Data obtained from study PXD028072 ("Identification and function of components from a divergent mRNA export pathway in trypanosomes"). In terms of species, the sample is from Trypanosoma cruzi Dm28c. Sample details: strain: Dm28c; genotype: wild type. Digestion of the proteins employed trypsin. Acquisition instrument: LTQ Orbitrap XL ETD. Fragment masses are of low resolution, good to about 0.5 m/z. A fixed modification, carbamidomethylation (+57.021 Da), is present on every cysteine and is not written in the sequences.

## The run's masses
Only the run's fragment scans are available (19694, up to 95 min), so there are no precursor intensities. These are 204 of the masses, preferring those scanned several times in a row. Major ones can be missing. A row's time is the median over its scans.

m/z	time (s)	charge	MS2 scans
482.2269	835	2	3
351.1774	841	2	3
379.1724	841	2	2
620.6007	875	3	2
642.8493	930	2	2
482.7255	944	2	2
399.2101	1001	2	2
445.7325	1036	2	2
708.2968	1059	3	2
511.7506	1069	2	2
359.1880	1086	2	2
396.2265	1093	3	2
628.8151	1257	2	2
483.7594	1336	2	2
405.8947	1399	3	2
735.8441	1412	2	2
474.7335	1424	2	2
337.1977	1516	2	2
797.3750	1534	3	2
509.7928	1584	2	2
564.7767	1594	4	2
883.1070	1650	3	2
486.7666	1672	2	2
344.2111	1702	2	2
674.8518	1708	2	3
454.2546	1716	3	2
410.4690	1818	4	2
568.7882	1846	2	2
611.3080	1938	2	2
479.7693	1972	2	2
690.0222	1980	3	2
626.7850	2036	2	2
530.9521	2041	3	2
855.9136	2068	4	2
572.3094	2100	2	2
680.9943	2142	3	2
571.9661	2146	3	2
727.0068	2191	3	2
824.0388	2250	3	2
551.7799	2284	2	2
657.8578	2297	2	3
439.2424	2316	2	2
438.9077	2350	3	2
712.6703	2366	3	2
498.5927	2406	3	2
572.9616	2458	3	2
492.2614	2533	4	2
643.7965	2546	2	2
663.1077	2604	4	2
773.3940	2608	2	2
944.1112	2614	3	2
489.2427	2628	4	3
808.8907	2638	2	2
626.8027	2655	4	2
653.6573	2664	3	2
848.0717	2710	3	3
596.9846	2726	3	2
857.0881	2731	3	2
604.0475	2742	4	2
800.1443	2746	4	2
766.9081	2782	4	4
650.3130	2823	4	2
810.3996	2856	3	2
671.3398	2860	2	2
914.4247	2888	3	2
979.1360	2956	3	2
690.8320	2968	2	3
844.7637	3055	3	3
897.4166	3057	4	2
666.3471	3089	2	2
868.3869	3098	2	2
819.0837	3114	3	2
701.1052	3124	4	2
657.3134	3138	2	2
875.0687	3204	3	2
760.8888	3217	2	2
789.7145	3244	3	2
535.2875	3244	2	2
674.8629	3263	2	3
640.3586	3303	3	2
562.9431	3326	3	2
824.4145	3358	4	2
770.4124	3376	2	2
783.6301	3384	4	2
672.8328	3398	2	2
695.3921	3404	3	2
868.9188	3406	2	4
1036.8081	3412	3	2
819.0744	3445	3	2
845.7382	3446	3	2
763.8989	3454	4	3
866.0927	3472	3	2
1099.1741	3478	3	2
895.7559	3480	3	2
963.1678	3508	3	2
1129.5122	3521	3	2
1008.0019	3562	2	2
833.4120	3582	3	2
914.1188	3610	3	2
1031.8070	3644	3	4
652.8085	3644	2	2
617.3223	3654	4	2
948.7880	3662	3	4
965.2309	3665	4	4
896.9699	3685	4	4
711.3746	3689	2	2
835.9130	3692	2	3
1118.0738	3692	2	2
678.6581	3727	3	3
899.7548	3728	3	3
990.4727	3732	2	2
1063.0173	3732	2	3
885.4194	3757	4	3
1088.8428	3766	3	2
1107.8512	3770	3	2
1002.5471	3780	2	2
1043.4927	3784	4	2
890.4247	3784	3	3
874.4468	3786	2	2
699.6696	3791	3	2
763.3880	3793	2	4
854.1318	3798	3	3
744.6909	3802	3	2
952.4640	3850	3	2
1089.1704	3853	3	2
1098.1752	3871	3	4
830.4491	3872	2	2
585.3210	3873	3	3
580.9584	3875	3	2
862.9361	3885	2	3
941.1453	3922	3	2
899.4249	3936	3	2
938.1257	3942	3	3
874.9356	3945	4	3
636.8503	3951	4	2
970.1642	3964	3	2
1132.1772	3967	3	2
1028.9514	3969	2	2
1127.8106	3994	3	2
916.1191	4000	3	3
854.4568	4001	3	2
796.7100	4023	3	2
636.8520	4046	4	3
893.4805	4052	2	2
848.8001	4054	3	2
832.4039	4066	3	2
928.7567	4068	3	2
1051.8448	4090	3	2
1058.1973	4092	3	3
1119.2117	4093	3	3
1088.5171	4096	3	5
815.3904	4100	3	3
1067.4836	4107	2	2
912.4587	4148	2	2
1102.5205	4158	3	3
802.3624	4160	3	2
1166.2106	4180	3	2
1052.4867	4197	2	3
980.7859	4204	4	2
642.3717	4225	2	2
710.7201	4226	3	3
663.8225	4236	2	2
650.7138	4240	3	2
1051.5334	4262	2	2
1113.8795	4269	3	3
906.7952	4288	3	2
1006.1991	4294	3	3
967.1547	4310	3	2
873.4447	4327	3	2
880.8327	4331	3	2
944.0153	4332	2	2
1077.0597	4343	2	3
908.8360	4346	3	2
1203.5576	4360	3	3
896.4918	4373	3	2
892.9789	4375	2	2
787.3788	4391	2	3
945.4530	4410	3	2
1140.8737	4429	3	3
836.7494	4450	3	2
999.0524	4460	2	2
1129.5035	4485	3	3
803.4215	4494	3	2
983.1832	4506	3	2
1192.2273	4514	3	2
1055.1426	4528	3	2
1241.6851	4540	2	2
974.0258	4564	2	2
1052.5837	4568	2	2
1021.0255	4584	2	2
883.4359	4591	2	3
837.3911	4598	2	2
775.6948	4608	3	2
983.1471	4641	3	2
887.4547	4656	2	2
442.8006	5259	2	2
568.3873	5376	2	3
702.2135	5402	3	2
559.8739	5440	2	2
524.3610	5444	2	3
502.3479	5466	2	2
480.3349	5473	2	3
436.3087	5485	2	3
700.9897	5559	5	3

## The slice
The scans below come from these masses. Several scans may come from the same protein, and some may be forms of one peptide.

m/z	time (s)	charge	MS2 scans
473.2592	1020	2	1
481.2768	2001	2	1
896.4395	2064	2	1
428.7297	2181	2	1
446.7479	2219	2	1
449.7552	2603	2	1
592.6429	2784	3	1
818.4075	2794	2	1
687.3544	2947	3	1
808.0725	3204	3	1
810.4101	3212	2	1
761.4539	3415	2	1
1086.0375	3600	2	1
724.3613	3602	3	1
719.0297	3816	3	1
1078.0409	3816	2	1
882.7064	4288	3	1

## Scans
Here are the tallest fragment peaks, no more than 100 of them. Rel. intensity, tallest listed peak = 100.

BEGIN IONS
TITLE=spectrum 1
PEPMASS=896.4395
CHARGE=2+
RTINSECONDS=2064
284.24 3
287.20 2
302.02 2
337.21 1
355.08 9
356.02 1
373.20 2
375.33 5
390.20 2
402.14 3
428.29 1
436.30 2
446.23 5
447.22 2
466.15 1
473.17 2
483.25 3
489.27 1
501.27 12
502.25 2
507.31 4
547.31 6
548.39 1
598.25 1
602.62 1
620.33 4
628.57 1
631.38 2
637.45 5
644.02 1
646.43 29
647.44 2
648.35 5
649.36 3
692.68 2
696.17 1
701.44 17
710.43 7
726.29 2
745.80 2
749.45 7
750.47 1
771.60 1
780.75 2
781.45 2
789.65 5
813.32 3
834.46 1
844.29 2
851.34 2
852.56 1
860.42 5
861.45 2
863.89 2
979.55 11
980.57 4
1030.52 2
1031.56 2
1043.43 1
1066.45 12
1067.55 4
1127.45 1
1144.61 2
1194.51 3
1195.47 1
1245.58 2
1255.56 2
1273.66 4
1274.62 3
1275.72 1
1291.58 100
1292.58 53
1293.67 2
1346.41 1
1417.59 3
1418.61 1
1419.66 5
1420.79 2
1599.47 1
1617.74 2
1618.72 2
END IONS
Match: DVSAQPQSTETTTATVR, 0.99
Protein: Squalene monooxygenase (TCDM_04105, V5BRL1)
Labelled peaks: 1291.58 -> y12, 1292.58 -> y12 13C, 646.43 -> y12 2+, 701.44 -> y13-H2O 2+, 501.27 -> b5, 1066.45 -> y10, 979.55 -> y9, 355.08 -> b4-H2O, 710.43 -> y13 2+, 749.45 -> y7, 547.31 -> y5, 860.42 -> y8-H2O, 375.33 -> y3, 1419.66 -> y13, 648.35 -> y6, 789.65 -> y15 2+, 446.23 -> y4, 1067.55 -> y10 13C, 980.57 -> y9 13C, 1273.66 -> y12-H2O, 284.24 -> b3-H2O, 1194.51 -> y11, 1417.59 -> b14, 483.25 -> b5-H2O, 813.32 -> b8, 373.20 -> b4, 745.80 -> y14 2+, 1144.61 -> b11, 1420.79 -> y13 13C, 302.02 -> b3, 447.22 -> y4 13C, 502.25 -> b5 13C, 356.02 -> b4-H2O 13C, 548.39 -> y5 13C, 750.47 -> y7 13C, 1195.47 -> y11 13C, 1418.61 -> b14 13C

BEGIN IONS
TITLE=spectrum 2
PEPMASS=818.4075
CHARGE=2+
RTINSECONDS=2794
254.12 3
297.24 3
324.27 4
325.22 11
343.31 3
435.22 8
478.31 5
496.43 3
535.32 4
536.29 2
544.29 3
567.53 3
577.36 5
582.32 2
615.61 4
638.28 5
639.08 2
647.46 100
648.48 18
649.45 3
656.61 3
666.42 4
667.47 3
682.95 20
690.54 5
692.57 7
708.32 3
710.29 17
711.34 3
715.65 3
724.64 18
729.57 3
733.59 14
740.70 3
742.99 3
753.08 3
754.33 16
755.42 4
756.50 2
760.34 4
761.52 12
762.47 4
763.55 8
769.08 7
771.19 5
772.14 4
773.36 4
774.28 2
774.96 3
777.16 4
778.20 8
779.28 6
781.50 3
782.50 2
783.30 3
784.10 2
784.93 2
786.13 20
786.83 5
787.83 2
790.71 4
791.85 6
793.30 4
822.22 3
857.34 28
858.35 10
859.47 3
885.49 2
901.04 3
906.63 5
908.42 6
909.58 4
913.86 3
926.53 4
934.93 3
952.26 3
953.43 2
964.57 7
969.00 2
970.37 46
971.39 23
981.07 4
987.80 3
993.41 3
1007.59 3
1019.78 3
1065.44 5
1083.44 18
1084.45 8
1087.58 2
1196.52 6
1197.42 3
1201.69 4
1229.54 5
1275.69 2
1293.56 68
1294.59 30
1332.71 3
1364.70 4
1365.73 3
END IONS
Match: VATAPLIIM[Oxidation]CDGGSSK, 0.99
Protein: Squalene monooxygenase (TCDM_04105, V5BRL1)
Labelled peaks: 647.46 -> y12 2+, 1293.56 -> y12, 970.37 -> y9, 1294.59 -> y12 13C, 857.34 -> y8, 971.39 -> y9 13C, 682.95 -> y13 2+, 1083.44 -> y10, 710.29 -> y7, 733.59 -> y14 2+, 761.52 -> b8-H2O, 325.22 -> b4-H2O, 858.35 -> y8 13C, 435.22 -> y5, 1084.45 -> y10 13C, 908.42 -> b9-H2O, 1196.52 -> y11, 1065.44 -> y10-H2O, 535.32 -> b6-H2O, 909.58 -> b9-H2O 13C, 762.47 -> b8-H2O 13C, 1364.70 -> y13, 1201.69 -> b11, 926.53 -> b9, 666.42 -> b7, 1365.73 -> y13 13C, 1197.42 -> y11 13C, 254.12 -> b3-H2O, 711.34 -> y7 13C, 343.31 -> b4

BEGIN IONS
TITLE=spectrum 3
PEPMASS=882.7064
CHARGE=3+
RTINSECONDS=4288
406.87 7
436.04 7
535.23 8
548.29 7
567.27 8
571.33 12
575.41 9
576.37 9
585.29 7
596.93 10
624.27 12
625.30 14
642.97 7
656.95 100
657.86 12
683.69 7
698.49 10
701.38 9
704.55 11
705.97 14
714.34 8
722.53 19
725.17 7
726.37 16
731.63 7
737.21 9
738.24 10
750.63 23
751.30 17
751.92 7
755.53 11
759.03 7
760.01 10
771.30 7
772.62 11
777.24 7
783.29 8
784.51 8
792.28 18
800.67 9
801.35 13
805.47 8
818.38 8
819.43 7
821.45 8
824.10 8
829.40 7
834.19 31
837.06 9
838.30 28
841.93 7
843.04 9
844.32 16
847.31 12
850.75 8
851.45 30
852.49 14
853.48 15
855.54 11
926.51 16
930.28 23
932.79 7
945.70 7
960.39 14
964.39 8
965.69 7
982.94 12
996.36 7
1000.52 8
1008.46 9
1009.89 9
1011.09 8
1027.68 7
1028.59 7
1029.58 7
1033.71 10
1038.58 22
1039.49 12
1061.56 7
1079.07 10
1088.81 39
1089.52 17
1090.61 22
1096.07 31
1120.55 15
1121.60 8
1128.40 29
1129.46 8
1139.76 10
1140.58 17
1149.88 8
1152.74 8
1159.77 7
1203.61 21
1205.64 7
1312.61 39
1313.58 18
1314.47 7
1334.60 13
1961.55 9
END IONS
Match: [Gln->pyro-Glu]-QVNMDGCATSVGMPCEGYMLLDSK, 0.99
Protein: Squalene monooxygenase (TCDM_04105, V5BRL1)
Labelled peaks: 656.95 -> y11 2+, 1312.61 -> y11, 1096.07 -> y20 2+, 851.45 -> y7-H2O, 1128.40 -> b11-H2O, 930.28 -> y17 2+, 1038.58 -> y19 2+ or y9-NH3, 1203.61 -> b12, 722.53 -> y12 2+, 1313.58 -> y11 13C, 1140.58 -> b21-H2O 2+, 751.30 -> y13 2+, 926.51 -> y8, 844.32 -> y15 2+, 960.39 -> b9, 852.49 -> y7-H2O 13C, 1334.60 -> b13, 571.33 -> b5, 1009.89 -> y18 2+, 800.67 -> y14 2+, 575.41 -> y5, 1129.46 -> b11-H2O 13C, 1152.74 -> y21-H2O 2+, 771.30 -> b7-NH3

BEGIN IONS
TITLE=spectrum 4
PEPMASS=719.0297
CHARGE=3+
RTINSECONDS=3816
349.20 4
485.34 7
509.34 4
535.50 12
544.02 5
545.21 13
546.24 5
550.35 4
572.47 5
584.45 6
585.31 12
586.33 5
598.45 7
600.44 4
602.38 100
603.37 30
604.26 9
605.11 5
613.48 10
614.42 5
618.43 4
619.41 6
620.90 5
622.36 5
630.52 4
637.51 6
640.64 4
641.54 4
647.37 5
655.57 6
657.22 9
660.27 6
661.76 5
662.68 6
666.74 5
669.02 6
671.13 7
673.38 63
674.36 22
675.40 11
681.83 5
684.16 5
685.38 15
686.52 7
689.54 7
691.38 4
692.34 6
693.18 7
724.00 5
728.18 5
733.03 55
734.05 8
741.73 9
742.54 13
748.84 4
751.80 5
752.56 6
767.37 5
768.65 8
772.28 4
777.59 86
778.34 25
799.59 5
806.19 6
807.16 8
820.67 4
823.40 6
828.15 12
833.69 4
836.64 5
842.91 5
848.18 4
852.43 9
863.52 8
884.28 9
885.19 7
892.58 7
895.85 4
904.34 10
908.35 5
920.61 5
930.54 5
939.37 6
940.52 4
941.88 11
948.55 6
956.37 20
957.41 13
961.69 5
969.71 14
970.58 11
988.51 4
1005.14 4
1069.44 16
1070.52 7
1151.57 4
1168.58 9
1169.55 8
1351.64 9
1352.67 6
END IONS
Match: TNYDYDAIIVGGSIAGPVMAK, 0.99
Protein: Squalene monooxygenase (TCDM_04105, V5BRL1)
Labelled peaks: 602.38 -> y6, 777.59 -> b15 2+, 673.38 -> y7, 733.03 -> b14-H2O 2+, 603.37 -> y6 13C, 674.36 -> y7 13C, 956.37 -> b8, 1069.44 -> b9, 685.38 -> b13 2+, 969.71 -> b19 2+, 957.41 -> b8 13C, 545.21 -> y5, 904.34 -> b18 2+, 613.48 -> b11 2+, 657.22 -> b5, 1351.64 -> b13-H2O, 1168.58 -> b10, 1169.55 -> b10 13C, 1070.52 -> b9 13C, 939.37 -> b8-NH3, 1352.67 -> b13-H2O 13C, 692.34 -> y15 2+, 930.54 -> y10, 546.24 -> y5 13C, 600.44 -> y13 2+, 940.52 -> b8-NH3 13C, 349.20 -> y3, 772.28 -> b6

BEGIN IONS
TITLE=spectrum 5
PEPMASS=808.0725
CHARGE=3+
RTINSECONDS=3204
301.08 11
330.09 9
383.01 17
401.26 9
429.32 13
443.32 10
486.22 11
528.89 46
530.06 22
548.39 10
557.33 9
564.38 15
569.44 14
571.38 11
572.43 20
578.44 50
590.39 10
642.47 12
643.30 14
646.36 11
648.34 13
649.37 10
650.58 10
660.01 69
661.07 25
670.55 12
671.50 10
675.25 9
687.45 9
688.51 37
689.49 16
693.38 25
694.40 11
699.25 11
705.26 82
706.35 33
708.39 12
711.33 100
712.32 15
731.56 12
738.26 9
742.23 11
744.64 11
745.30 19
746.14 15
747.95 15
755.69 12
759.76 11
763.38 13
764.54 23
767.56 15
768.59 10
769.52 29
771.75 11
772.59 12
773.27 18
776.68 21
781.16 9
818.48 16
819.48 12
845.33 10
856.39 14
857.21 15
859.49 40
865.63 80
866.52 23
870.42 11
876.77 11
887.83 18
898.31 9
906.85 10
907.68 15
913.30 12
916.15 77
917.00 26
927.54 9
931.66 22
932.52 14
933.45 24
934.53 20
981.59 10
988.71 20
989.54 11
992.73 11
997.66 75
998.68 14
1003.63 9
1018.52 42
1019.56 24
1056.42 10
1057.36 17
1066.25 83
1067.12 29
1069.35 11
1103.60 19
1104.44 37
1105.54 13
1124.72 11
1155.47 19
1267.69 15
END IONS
Match: YQHYTPAQDYHSNFVGLILR, 0.98
Protein: Squalene monooxygenase (TCDM_04105, V5BRL1)
Labelled peaks: 711.33 -> y18 3+, 1066.25 -> y18 2+, 865.63 -> y15 2+, 916.15 -> y16 2+, 997.66 -> y17 2+, 660.01 -> y11 2+, 578.44 -> y10 2+, 1018.52 -> y9, 1104.44 -> b9, 693.38 -> b5, 1019.56 -> y9 13C, 931.66 -> y8, 1267.69 -> b10, 932.52 -> y8 13C, 429.32 -> b3, 1105.54 -> b9 13C, 670.55 -> y6, 571.38 -> y5, 694.40 -> b5 13C, 1124.72 -> b19 2+, 401.26 -> y3

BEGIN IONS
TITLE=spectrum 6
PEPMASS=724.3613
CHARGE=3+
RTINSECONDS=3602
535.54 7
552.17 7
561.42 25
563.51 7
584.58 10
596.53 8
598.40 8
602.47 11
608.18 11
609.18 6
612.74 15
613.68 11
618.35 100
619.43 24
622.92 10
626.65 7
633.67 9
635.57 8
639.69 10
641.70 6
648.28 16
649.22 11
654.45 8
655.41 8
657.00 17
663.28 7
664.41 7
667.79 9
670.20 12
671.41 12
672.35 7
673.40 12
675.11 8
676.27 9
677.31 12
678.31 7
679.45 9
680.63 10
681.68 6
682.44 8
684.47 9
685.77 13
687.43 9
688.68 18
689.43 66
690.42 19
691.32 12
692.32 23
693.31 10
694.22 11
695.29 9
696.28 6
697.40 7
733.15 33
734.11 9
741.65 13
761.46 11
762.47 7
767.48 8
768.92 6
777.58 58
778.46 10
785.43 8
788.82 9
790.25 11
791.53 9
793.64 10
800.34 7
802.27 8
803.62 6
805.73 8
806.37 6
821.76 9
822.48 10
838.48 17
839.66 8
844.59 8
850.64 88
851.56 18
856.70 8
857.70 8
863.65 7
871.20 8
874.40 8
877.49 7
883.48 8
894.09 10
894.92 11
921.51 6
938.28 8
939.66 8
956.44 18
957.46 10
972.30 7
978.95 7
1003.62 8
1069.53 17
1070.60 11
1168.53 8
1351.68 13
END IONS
Against scan 4, the neutral mass is about 15.99 Da heavier. Recurring here: scan 4's b8, b9, b10 and b15 2+. Shifted by that mass: scan 4's y5 to 561.42, y6 to 618.35, y7 to 689.43.
Match: TNYDYDAIIVGGSIAGPVM[Oxidation]AK, 0.99
Protein: Squalene monooxygenase (TCDM_04105, V5BRL1)
Labelled peaks: 618.35 -> y6, 689.43 -> y7, 777.58 -> b15 2+, 733.15 -> b14-H2O 2+, 561.42 -> y5, 619.43 -> y6 13C, 690.42 -> y7 13C, 956.44 -> b8, 1069.53 -> b9, 1351.68 -> b13-H2O, 671.41 -> y7-H2O, 1070.60 -> b9 13C, 957.46 -> b8 13C, 1168.53 -> b10, 1003.62 -> y11, 785.43 -> y8-NH3

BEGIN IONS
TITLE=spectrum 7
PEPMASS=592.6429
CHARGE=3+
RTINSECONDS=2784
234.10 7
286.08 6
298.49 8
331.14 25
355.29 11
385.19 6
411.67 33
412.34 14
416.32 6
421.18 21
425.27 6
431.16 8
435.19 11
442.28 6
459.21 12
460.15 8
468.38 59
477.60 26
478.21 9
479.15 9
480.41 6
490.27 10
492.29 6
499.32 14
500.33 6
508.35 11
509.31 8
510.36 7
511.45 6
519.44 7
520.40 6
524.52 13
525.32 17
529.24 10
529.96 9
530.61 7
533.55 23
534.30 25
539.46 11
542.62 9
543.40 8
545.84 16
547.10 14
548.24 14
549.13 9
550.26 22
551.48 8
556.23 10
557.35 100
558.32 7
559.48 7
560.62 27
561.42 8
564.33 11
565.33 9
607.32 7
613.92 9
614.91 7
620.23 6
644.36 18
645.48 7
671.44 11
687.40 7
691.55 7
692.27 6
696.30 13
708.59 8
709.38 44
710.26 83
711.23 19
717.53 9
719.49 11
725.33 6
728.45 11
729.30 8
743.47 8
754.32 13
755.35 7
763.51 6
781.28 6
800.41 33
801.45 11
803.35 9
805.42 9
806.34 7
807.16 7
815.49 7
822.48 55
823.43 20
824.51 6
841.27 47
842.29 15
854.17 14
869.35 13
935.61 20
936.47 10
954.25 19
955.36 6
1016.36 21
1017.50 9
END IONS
Match: RVATAPLIIMCDGGSSK, 0.99
Protein: Squalene monooxygenase (TCDM_04105, V5BRL1)
Labelled peaks: 710.26 -> y7, 468.38 -> b9 2+, 822.48 -> b8, 841.27 -> y8, 709.38 -> b7, 411.67 -> b8 2+, 477.60 -> y9 2+, 534.30 -> y10 2+ or b10 2+, 550.26 -> y6, 421.18 -> y8 2+, 935.61 -> b9, 823.43 -> b8 13C, 711.23 -> y7 13C, 842.29 -> y8 13C, 499.32 -> b5, 435.19 -> y5, 728.45 -> b14 2+, 671.44 -> b12 2+, 719.49 -> b14-H2O 2+, 355.29 -> b7 2+, 936.47 -> b9 13C, 613.92 -> b11 2+, 815.49 -> b16 2+, 234.10 -> y2, 725.33 -> y14 2+, 692.27 -> y7-H2O

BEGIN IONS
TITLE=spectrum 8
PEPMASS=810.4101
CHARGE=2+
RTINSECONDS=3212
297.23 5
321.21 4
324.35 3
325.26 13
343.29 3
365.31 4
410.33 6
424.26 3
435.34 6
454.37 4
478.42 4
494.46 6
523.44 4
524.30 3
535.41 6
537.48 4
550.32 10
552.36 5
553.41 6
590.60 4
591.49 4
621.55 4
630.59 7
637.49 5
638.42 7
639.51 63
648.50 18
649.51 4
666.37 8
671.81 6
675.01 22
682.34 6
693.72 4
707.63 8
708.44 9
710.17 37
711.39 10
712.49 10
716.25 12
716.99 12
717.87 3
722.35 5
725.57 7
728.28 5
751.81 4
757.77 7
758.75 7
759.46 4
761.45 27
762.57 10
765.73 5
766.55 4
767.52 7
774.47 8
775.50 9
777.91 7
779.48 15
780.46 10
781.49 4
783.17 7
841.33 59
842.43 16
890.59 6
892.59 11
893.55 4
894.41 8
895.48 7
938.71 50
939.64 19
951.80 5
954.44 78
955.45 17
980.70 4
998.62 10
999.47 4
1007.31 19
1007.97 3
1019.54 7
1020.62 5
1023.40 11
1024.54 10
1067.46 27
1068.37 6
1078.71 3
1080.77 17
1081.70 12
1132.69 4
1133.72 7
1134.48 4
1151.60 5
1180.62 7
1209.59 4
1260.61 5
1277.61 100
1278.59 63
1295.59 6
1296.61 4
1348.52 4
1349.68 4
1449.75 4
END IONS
Against scan 2, this peptide measures about 15.99 Da lighter. Shared peaks include scan 2's b4, b7, y5 and y7. Moved by the same mass: scan 2's y8 to 841.33, y9 to 954.44, y10 to 1067.46, y11 to 1180.62, y12 to 1277.61.
Match: VATAPLIIMCDGGSSK, 0.99
Protein: Squalene monooxygenase (TCDM_04105, V5BRL1)
Labelled peaks: 1277.61 -> y12, 954.44 -> y9, 639.51 -> y12 2+, 1278.59 -> y12 13C, 841.33 -> y8, 710.17 -> y7, 761.45 -> b8-H2O, 1067.46 -> y10, 675.01 -> y13 2+, 648.50 -> b7-H2O, 955.45 -> y9 13C, 842.43 -> y8 13C, 779.48 -> b8, 325.26 -> b4-H2O, 892.59 -> b9-H2O, 762.57 -> b8-H2O 13C, 550.32 -> y6, 666.37 -> b7, 638.42 -> a7, 1180.62 -> y11, 553.41 -> b6, 1068.37 -> y10 13C, 435.34 -> y5, 1260.61 -> y12-NH3, 649.51 -> b7-H2O 13C, 893.55 -> b9-H2O 13C, 321.21 -> y3, 1449.75 -> y14, 343.29 -> b4

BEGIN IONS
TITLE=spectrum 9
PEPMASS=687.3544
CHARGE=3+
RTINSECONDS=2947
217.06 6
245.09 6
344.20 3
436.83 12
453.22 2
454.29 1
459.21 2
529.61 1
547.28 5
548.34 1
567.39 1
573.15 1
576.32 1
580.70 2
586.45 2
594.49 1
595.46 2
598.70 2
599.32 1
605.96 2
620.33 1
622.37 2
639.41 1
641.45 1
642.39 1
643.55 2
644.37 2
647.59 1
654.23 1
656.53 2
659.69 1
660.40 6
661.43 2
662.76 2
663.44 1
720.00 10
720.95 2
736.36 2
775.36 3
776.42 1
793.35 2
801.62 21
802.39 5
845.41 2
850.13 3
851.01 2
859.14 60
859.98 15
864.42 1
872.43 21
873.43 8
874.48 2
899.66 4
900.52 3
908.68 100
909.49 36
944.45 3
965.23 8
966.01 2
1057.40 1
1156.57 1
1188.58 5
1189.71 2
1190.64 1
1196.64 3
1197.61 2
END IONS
Match: MLVDYNKPNLPDLGQQSK, 0.99
Protein: Squalene monooxygenase (TCDM_04105, V5BRL1)
Labelled peaks: 908.68 -> y16 2+, 859.14 -> y15 2+, 872.43 -> y8, 801.62 -> y14 2+, 436.83 -> y8 2+, 720.00 -> y13 2+, 965.23 -> y17 2+, 873.43 -> y8 13C, 245.09 -> b2, 660.40 -> y6, 547.28 -> y5, 1188.58 -> b10, 1196.64 -> y11, 944.45 -> b8-NH3, 775.36 -> y7, 661.43 -> y6 13C, 662.76 -> y12 2+, 622.37 -> b5, 598.70 -> y11 2+, 1189.71 -> b10 13C, 1197.61 -> y11 13C, 776.42 -> y7 13C, 548.34 -> y5 13C

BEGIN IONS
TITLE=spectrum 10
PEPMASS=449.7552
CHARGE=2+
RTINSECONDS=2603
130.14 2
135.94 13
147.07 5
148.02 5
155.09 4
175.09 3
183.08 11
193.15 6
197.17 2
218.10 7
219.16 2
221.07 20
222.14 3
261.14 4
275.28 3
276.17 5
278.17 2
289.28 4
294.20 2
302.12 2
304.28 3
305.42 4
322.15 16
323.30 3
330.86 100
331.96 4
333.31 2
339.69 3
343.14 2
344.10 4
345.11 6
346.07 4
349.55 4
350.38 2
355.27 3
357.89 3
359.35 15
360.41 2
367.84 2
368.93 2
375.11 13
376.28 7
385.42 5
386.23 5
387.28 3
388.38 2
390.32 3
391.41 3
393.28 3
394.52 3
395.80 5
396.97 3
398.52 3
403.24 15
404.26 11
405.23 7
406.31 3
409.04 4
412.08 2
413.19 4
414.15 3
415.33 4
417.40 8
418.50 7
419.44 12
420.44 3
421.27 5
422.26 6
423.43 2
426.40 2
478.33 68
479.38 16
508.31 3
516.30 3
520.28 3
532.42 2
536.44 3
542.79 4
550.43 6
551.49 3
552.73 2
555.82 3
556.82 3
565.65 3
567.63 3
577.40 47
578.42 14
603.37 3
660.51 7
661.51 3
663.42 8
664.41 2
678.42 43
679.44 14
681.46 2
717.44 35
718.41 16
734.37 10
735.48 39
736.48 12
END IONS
Match: YGTVFLAK, 0.99
Protein: Squalene monooxygenase (TCDM_04105, V5BRL1)
Labelled peaks: 330.86 -> y6-H2O 2+, 478.33 -> y4, 577.40 -> y5, 678.42 -> y6, 735.48 -> y7, 221.07 -> b2, 322.15 -> b3, 479.38 -> y4 13C, 359.35 -> y7-H2O 2+, 403.24 -> b4-H2O, 578.42 -> y5 13C, 679.44 -> y6 13C, 736.48 -> y7 13C, 734.37 -> b7-H2O, 663.42 -> b6-H2O, 218.10 -> y2, 193.15 -> a2, 421.27 -> b4, 147.07 -> y1, 294.20 -> a3, 130.14 -> y1-NH3, 681.46 -> b6, 664.41 -> b6-H2O 13C

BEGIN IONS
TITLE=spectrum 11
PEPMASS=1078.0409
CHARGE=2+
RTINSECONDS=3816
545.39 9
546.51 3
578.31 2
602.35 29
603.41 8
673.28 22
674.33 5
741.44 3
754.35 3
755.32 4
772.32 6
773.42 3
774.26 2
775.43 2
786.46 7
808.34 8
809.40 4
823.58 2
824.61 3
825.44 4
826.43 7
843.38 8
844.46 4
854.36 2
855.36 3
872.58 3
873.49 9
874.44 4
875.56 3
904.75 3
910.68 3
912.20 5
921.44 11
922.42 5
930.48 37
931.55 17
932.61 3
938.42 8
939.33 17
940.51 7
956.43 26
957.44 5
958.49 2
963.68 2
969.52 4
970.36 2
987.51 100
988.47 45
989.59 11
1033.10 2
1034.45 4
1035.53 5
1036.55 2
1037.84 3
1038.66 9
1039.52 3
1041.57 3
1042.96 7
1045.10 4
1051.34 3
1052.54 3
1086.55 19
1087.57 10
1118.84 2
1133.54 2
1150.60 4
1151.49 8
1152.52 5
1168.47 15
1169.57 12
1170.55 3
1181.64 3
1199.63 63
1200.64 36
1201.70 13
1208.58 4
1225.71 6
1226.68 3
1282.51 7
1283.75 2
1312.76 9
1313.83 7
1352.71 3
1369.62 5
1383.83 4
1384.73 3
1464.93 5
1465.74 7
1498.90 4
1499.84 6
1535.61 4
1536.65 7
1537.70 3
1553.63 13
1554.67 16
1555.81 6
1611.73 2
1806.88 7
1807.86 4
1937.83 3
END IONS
Same neutral mass as scan 4, at another charge and at about the same time. The peaks in common include scan 4's b6, b8, b10, y5, y6, y7 and y10.
Match: TNYDYDAIIVGGSIAGPVMAK, 0.99
Protein: Squalene monooxygenase (TCDM_04105, V5BRL1)
Labelled peaks: 987.51 -> y11, 1199.63 -> y13, 988.47 -> y11 13C, 930.48 -> y10, 1200.64 -> y13 13C, 602.35 -> y6, 956.43 -> b8, 673.28 -> y7, 1086.55 -> y12, 939.33 -> b8-NH3, 931.55 -> y10 13C, 1168.47 -> b10, 1553.63 -> b15, 1169.57 -> b10 13C, 1087.57 -> y12 13C, 545.39 -> y5, 1312.76 -> y14, 873.49 -> y9, 1151.49 -> b10-NH3, 603.41 -> y6 13C, 938.42 -> b8-H2O, 843.38 -> b7, 786.46 -> y8, 1806.88 -> b18, 1282.51 -> b12, 1536.65 -> b15-NH3, 940.51 -> b8-NH3 13C, 1465.74 -> b14-NH3, 1313.83 -> y14 13C, 772.32 -> b6, 674.33 -> y7 13C, 1152.52 -> b10-NH3 13C, 1369.62 -> b13, 957.44 -> b8 13C, 755.32 -> b6-NH3, 1383.83 -> y15, 1208.58 -> b11-NH3, 844.46 -> b7 13C, 969.52 -> y11-H2O, 1150.60 -> b10-H2O, 1807.86 -> b18 13C, 1498.90 -> y16, 874.44 -> y9 13C, 754.35 -> b6-H2O, 1052.54 -> b9-NH3, 1181.64 -> y13-H2O, 773.42 -> b6 13C, 1937.83 -> b19, 1384.73 -> y15 13C, 546.51 -> y5 13C, 1537.70 -> b15-NH3 13C, 855.36 -> y9-H2O, 970.36 -> y11-H2O 13C

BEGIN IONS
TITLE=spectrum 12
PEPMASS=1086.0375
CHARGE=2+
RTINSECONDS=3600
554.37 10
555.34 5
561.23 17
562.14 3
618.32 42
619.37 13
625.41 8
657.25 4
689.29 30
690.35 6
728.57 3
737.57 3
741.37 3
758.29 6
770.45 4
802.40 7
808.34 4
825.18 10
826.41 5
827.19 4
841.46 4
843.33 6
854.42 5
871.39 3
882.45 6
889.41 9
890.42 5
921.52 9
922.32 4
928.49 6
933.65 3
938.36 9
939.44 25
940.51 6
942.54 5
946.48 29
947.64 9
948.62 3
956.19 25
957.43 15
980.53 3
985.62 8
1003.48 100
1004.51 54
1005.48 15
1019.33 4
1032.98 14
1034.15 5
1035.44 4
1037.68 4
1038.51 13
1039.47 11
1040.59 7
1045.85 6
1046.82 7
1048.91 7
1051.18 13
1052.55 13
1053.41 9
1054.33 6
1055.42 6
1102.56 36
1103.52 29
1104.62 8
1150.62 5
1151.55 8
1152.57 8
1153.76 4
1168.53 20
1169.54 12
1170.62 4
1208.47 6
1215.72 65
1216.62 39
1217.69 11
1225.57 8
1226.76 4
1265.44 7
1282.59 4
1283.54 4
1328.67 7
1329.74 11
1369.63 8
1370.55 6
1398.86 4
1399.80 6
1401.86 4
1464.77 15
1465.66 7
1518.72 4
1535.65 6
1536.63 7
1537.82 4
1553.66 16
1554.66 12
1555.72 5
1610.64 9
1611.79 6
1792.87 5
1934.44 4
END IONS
Same neutral mass as scan 6, in a different charge state and at about the same time. Recurring here: that scan's b10, y5, y6, y7 and y11.
Match: TNYDYDAIIVGGSIAGPVM[Oxidation]AK, 0.99
Protein: Squalene monooxygenase (TCDM_04105, V5BRL1)
Labelled peaks: 1003.48 -> y11, 1215.72 -> y13, 1004.51 -> y11 13C, 618.32 -> y6, 1216.62 -> y13 13C, 1102.56 -> y12, 689.29 -> y7, 946.48 -> y10, 1103.52 -> y12 13C, 939.44 -> b8-NH3, 1168.53 -> b10, 561.23 -> y5, 1553.66 -> b15, 1464.77 -> b14-H2O, 1052.55 -> b9-NH3, 619.37 -> y6 13C, 1554.66 -> b15 13C, 1169.54 -> b10 13C, 825.18 -> b7-H2O, 947.64 -> y10 13C, 889.41 -> y9, 1610.64 -> b16, 938.36 -> b8-H2O, 1053.41 -> b9-NH3 13C, 1225.57 -> b11, 1151.55 -> b10-NH3, 1369.63 -> b13, 1328.67 -> y14, 802.40 -> y8, 1536.63 -> b15-NH3, 1265.44 -> b12-NH3, 1535.65 -> b15-H2O, 940.51 -> b8-NH3 13C, 1611.79 -> b16 13C, 1399.80 -> y15, 690.35 -> y7 13C, 843.33 -> b7, 1370.55 -> b13 13C, 1208.47 -> b11-NH3, 890.42 -> y9 13C, 1150.62 -> b10-H2O, 1792.87 -> y18, 657.25 -> b5, 1035.44 -> y20 2+, 1226.76 -> b11 13C, 1282.59 -> b12, 1537.82 -> b15-NH3 13C, 562.14 -> y5 13C, 871.39 -> y9-H2O

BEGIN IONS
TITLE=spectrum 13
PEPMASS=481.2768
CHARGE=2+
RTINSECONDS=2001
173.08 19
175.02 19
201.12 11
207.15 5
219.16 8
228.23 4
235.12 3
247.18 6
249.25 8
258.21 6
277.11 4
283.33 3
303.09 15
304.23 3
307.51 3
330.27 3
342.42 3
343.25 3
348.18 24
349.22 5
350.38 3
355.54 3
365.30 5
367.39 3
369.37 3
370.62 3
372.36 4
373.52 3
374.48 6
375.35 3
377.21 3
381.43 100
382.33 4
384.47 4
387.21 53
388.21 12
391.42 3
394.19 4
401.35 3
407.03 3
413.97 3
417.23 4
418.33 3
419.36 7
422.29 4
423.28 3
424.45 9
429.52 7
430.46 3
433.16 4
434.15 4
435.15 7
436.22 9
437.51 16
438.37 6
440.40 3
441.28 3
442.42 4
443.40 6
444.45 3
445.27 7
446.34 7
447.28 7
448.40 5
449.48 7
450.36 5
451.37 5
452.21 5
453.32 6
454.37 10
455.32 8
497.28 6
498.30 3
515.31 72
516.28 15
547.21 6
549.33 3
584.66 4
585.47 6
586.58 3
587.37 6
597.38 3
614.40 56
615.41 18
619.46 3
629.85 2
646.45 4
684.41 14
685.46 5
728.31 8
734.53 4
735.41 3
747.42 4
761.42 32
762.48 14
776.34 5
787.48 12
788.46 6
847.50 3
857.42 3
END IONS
Match: SLFVKPDR, 0.99
Protein: Squalene monooxygenase (TCDM_04105, V5BRL1)
Labelled peaks: 381.43 -> y6 2+, 515.31 -> y4, 614.40 -> y5, 387.21 -> y3, 761.42 -> y6, 348.18 -> b3, 173.08 -> a2, 175.02 -> y1, 615.41 -> y5 13C, 516.28 -> y4 13C, 762.48 -> y6 13C, 787.48 -> b7, 388.21 -> y3 13C, 201.12 -> b2, 447.28 -> b4, 788.46 -> b7 13C, 497.28 -> y4-H2O, 597.38 -> y5-NH3, 330.27 -> b3-H2O

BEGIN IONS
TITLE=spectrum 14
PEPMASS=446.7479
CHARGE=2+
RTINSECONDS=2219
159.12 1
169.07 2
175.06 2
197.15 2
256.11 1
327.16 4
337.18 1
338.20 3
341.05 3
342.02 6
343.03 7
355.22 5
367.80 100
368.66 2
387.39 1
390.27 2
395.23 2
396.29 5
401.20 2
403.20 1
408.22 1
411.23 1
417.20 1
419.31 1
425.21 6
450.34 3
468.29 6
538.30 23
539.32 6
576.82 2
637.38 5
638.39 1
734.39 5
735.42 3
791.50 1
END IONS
Match: TGPVLSYR, 0.99
Protein: Squalene monooxygenase (TCDM_04105, V5BRL1)
Labelled peaks: 367.80 -> y6 2+, 538.30 -> y4, 539.32 -> y4 13C, 425.21 -> y3, 468.29 -> b5, 734.39 -> y6, 396.29 -> y7 2+, 637.38 -> y5, 355.22 -> b4, 327.16 -> a4, 450.34 -> b5-H2O, 735.42 -> y6 13C, 338.20 -> y2, 638.39 -> y5 13C

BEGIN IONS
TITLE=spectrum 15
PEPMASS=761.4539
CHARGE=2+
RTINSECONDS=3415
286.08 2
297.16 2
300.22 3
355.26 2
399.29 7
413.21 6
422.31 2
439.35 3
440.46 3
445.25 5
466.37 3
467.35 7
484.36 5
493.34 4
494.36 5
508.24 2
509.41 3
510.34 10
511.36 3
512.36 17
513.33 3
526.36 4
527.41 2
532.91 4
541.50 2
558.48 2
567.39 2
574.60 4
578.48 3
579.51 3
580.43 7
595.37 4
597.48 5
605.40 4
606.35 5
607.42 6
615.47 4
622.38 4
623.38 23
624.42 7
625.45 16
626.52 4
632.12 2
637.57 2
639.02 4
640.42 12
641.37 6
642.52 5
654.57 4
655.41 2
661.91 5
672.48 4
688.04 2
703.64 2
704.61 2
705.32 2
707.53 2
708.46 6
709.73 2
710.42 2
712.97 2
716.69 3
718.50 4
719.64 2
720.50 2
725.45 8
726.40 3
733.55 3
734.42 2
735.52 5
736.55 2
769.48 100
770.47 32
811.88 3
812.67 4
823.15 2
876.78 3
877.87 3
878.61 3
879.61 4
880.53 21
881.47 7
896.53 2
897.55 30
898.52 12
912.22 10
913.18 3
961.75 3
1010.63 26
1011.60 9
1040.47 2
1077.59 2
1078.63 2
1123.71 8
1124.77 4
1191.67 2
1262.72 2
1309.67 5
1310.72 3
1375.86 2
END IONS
Match: IVGELLQPGGINALK, 0.99
Protein: Squalene monooxygenase (TCDM_04105, V5BRL1)
Labelled peaks: 769.48 -> y8, 770.47 -> y8 13C, 897.55 -> y9, 1010.63 -> y10, 880.53 -> y9-NH3, 512.36 -> b5, 625.45 -> b6, 898.52 -> y9 13C, 1011.60 -> y10 13C, 1123.71 -> y11, 725.45 -> a7, 399.29 -> b4, 881.47 -> y9-NH3 13C, 607.42 -> b6-H2O, 484.36 -> a5, 735.52 -> b7-H2O, 445.25 -> y4, 494.36 -> b5-H2O, 626.52 -> b6 13C, 672.48 -> y7, 1124.77 -> y11 13C, 615.47 -> y6, 513.33 -> b5 13C, 1375.86 -> b14, 558.48 -> y5, 1077.59 -> b11, 1191.67 -> b12, 1262.72 -> b13

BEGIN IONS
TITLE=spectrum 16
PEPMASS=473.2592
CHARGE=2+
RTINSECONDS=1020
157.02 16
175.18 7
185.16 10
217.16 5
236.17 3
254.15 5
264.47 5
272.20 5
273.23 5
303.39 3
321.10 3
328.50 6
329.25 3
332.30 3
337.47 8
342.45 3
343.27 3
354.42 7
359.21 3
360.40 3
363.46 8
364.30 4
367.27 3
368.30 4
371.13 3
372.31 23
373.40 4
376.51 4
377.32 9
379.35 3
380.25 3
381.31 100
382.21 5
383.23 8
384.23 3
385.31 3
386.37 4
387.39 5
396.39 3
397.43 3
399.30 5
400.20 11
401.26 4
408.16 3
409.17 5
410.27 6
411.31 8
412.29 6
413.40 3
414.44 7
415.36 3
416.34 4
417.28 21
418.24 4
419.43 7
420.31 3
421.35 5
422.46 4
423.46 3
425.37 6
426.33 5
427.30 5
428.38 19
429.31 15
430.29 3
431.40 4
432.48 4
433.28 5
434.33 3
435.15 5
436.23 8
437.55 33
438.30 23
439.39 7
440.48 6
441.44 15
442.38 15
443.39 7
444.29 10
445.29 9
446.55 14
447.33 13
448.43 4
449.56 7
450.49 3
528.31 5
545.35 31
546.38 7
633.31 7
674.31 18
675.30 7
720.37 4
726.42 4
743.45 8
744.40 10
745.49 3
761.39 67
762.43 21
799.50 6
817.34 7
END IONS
Match: ALSEQNRK, 0.98
Protein: Squalene monooxygenase (TCDM_04105, V5BRL1)
Labelled peaks: 381.31 -> y6 2+, 761.39 -> y6, 437.55 -> y7 2+, 545.35 -> y4, 417.28 -> y3, 762.43 -> y6 13C, 674.31 -> y5, 157.02 -> a2, 400.20 -> y3-NH3 or b7 2+, 744.40 -> y6-NH3, 185.16 -> b2, 743.45 -> y6-H2O, 383.23 -> b4-H2O, 675.30 -> y5 13C, 546.38 -> y4 13C, 799.50 -> b7, 528.31 -> y4-NH3, 254.15 -> b3-H2O, 272.20 -> b3, 399.30 -> y3-H2O, 418.24 -> y3 13C, 745.49 -> y6-NH3 13C, 384.23 -> b4-H2O 13C

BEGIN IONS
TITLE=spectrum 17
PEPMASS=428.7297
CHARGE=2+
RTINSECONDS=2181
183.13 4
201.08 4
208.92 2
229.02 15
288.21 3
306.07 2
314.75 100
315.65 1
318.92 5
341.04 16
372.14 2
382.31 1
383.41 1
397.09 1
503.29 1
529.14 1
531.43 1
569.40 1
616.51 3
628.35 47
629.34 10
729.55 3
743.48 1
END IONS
Match: LDPNELR, 0.98
Protein: Squalene monooxygenase (TCDM_04105, V5BRL1)
Labelled peaks: 314.75 -> y5 2+, 628.35 -> y5, 229.02 -> b2, 629.34 -> y5 13C, 201.08 -> a2, 288.21 -> y2

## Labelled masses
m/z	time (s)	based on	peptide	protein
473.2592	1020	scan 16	ALSEQNRK	Squalene monooxygenase (V5BRL1)
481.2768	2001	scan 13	SLFVKPDR	Squalene monooxygenase (V5BRL1)
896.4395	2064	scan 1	DVSAQPQSTETTTATVR	Squalene monooxygenase (V5BRL1)
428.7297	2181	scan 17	LDPNELR	Squalene monooxygenase (V5BRL1)
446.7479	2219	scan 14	TGPVLSYR	Squalene monooxygenase (V5BRL1)
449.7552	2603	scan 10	YGTVFLAK	Squalene monooxygenase (V5BRL1)
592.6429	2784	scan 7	RVATAPLIIMCDGGSSK	Squalene monooxygenase (V5BRL1)
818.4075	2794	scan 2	VATAPLIIM[Oxidation]CDGGSSK	Squalene monooxygenase (V5BRL1)
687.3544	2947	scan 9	MLVDYNKPNLPDLGQQSK	Squalene monooxygenase (V5BRL1)
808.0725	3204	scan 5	YQHYTPAQDYHSNFVGLILR	Squalene monooxygenase (V5BRL1)
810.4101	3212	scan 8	VATAPLIIMCDGGSSK	Squalene monooxygenase (V5BRL1)
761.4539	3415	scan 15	IVGELLQPGGINALK	Squalene monooxygenase (V5BRL1)
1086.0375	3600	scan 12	TNYDYDAIIVGGSIAGPVM[Oxidation]AK	Squalene monooxygenase (V5BRL1)
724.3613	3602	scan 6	TNYDYDAIIVGGSIAGPVM[Oxidation]AK	Squalene monooxygenase (V5BRL1)
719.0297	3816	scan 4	TNYDYDAIIVGGSIAGPVMAK	Squalene monooxygenase (V5BRL1)
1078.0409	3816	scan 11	TNYDYDAIIVGGSIAGPVMAK	Squalene monooxygenase (V5BRL1)
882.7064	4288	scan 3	[Gln->pyro-Glu]-QVNMDGCATSVGMPCEGYMLLDSK	Squalene monooxygenase (V5BRL1)

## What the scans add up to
- Scans 1, 2, 3, 4, 5, 6, 7, 8, 9, 10, 11, 12, 13, 14, 15, 16 and 17: 13 peptides of Squalene monooxygenase (TCDM_04105, V5BRL1). These scans cover residues 30-58, 65-111, 191-224, 229-248 and 257-297 of its 572 residues.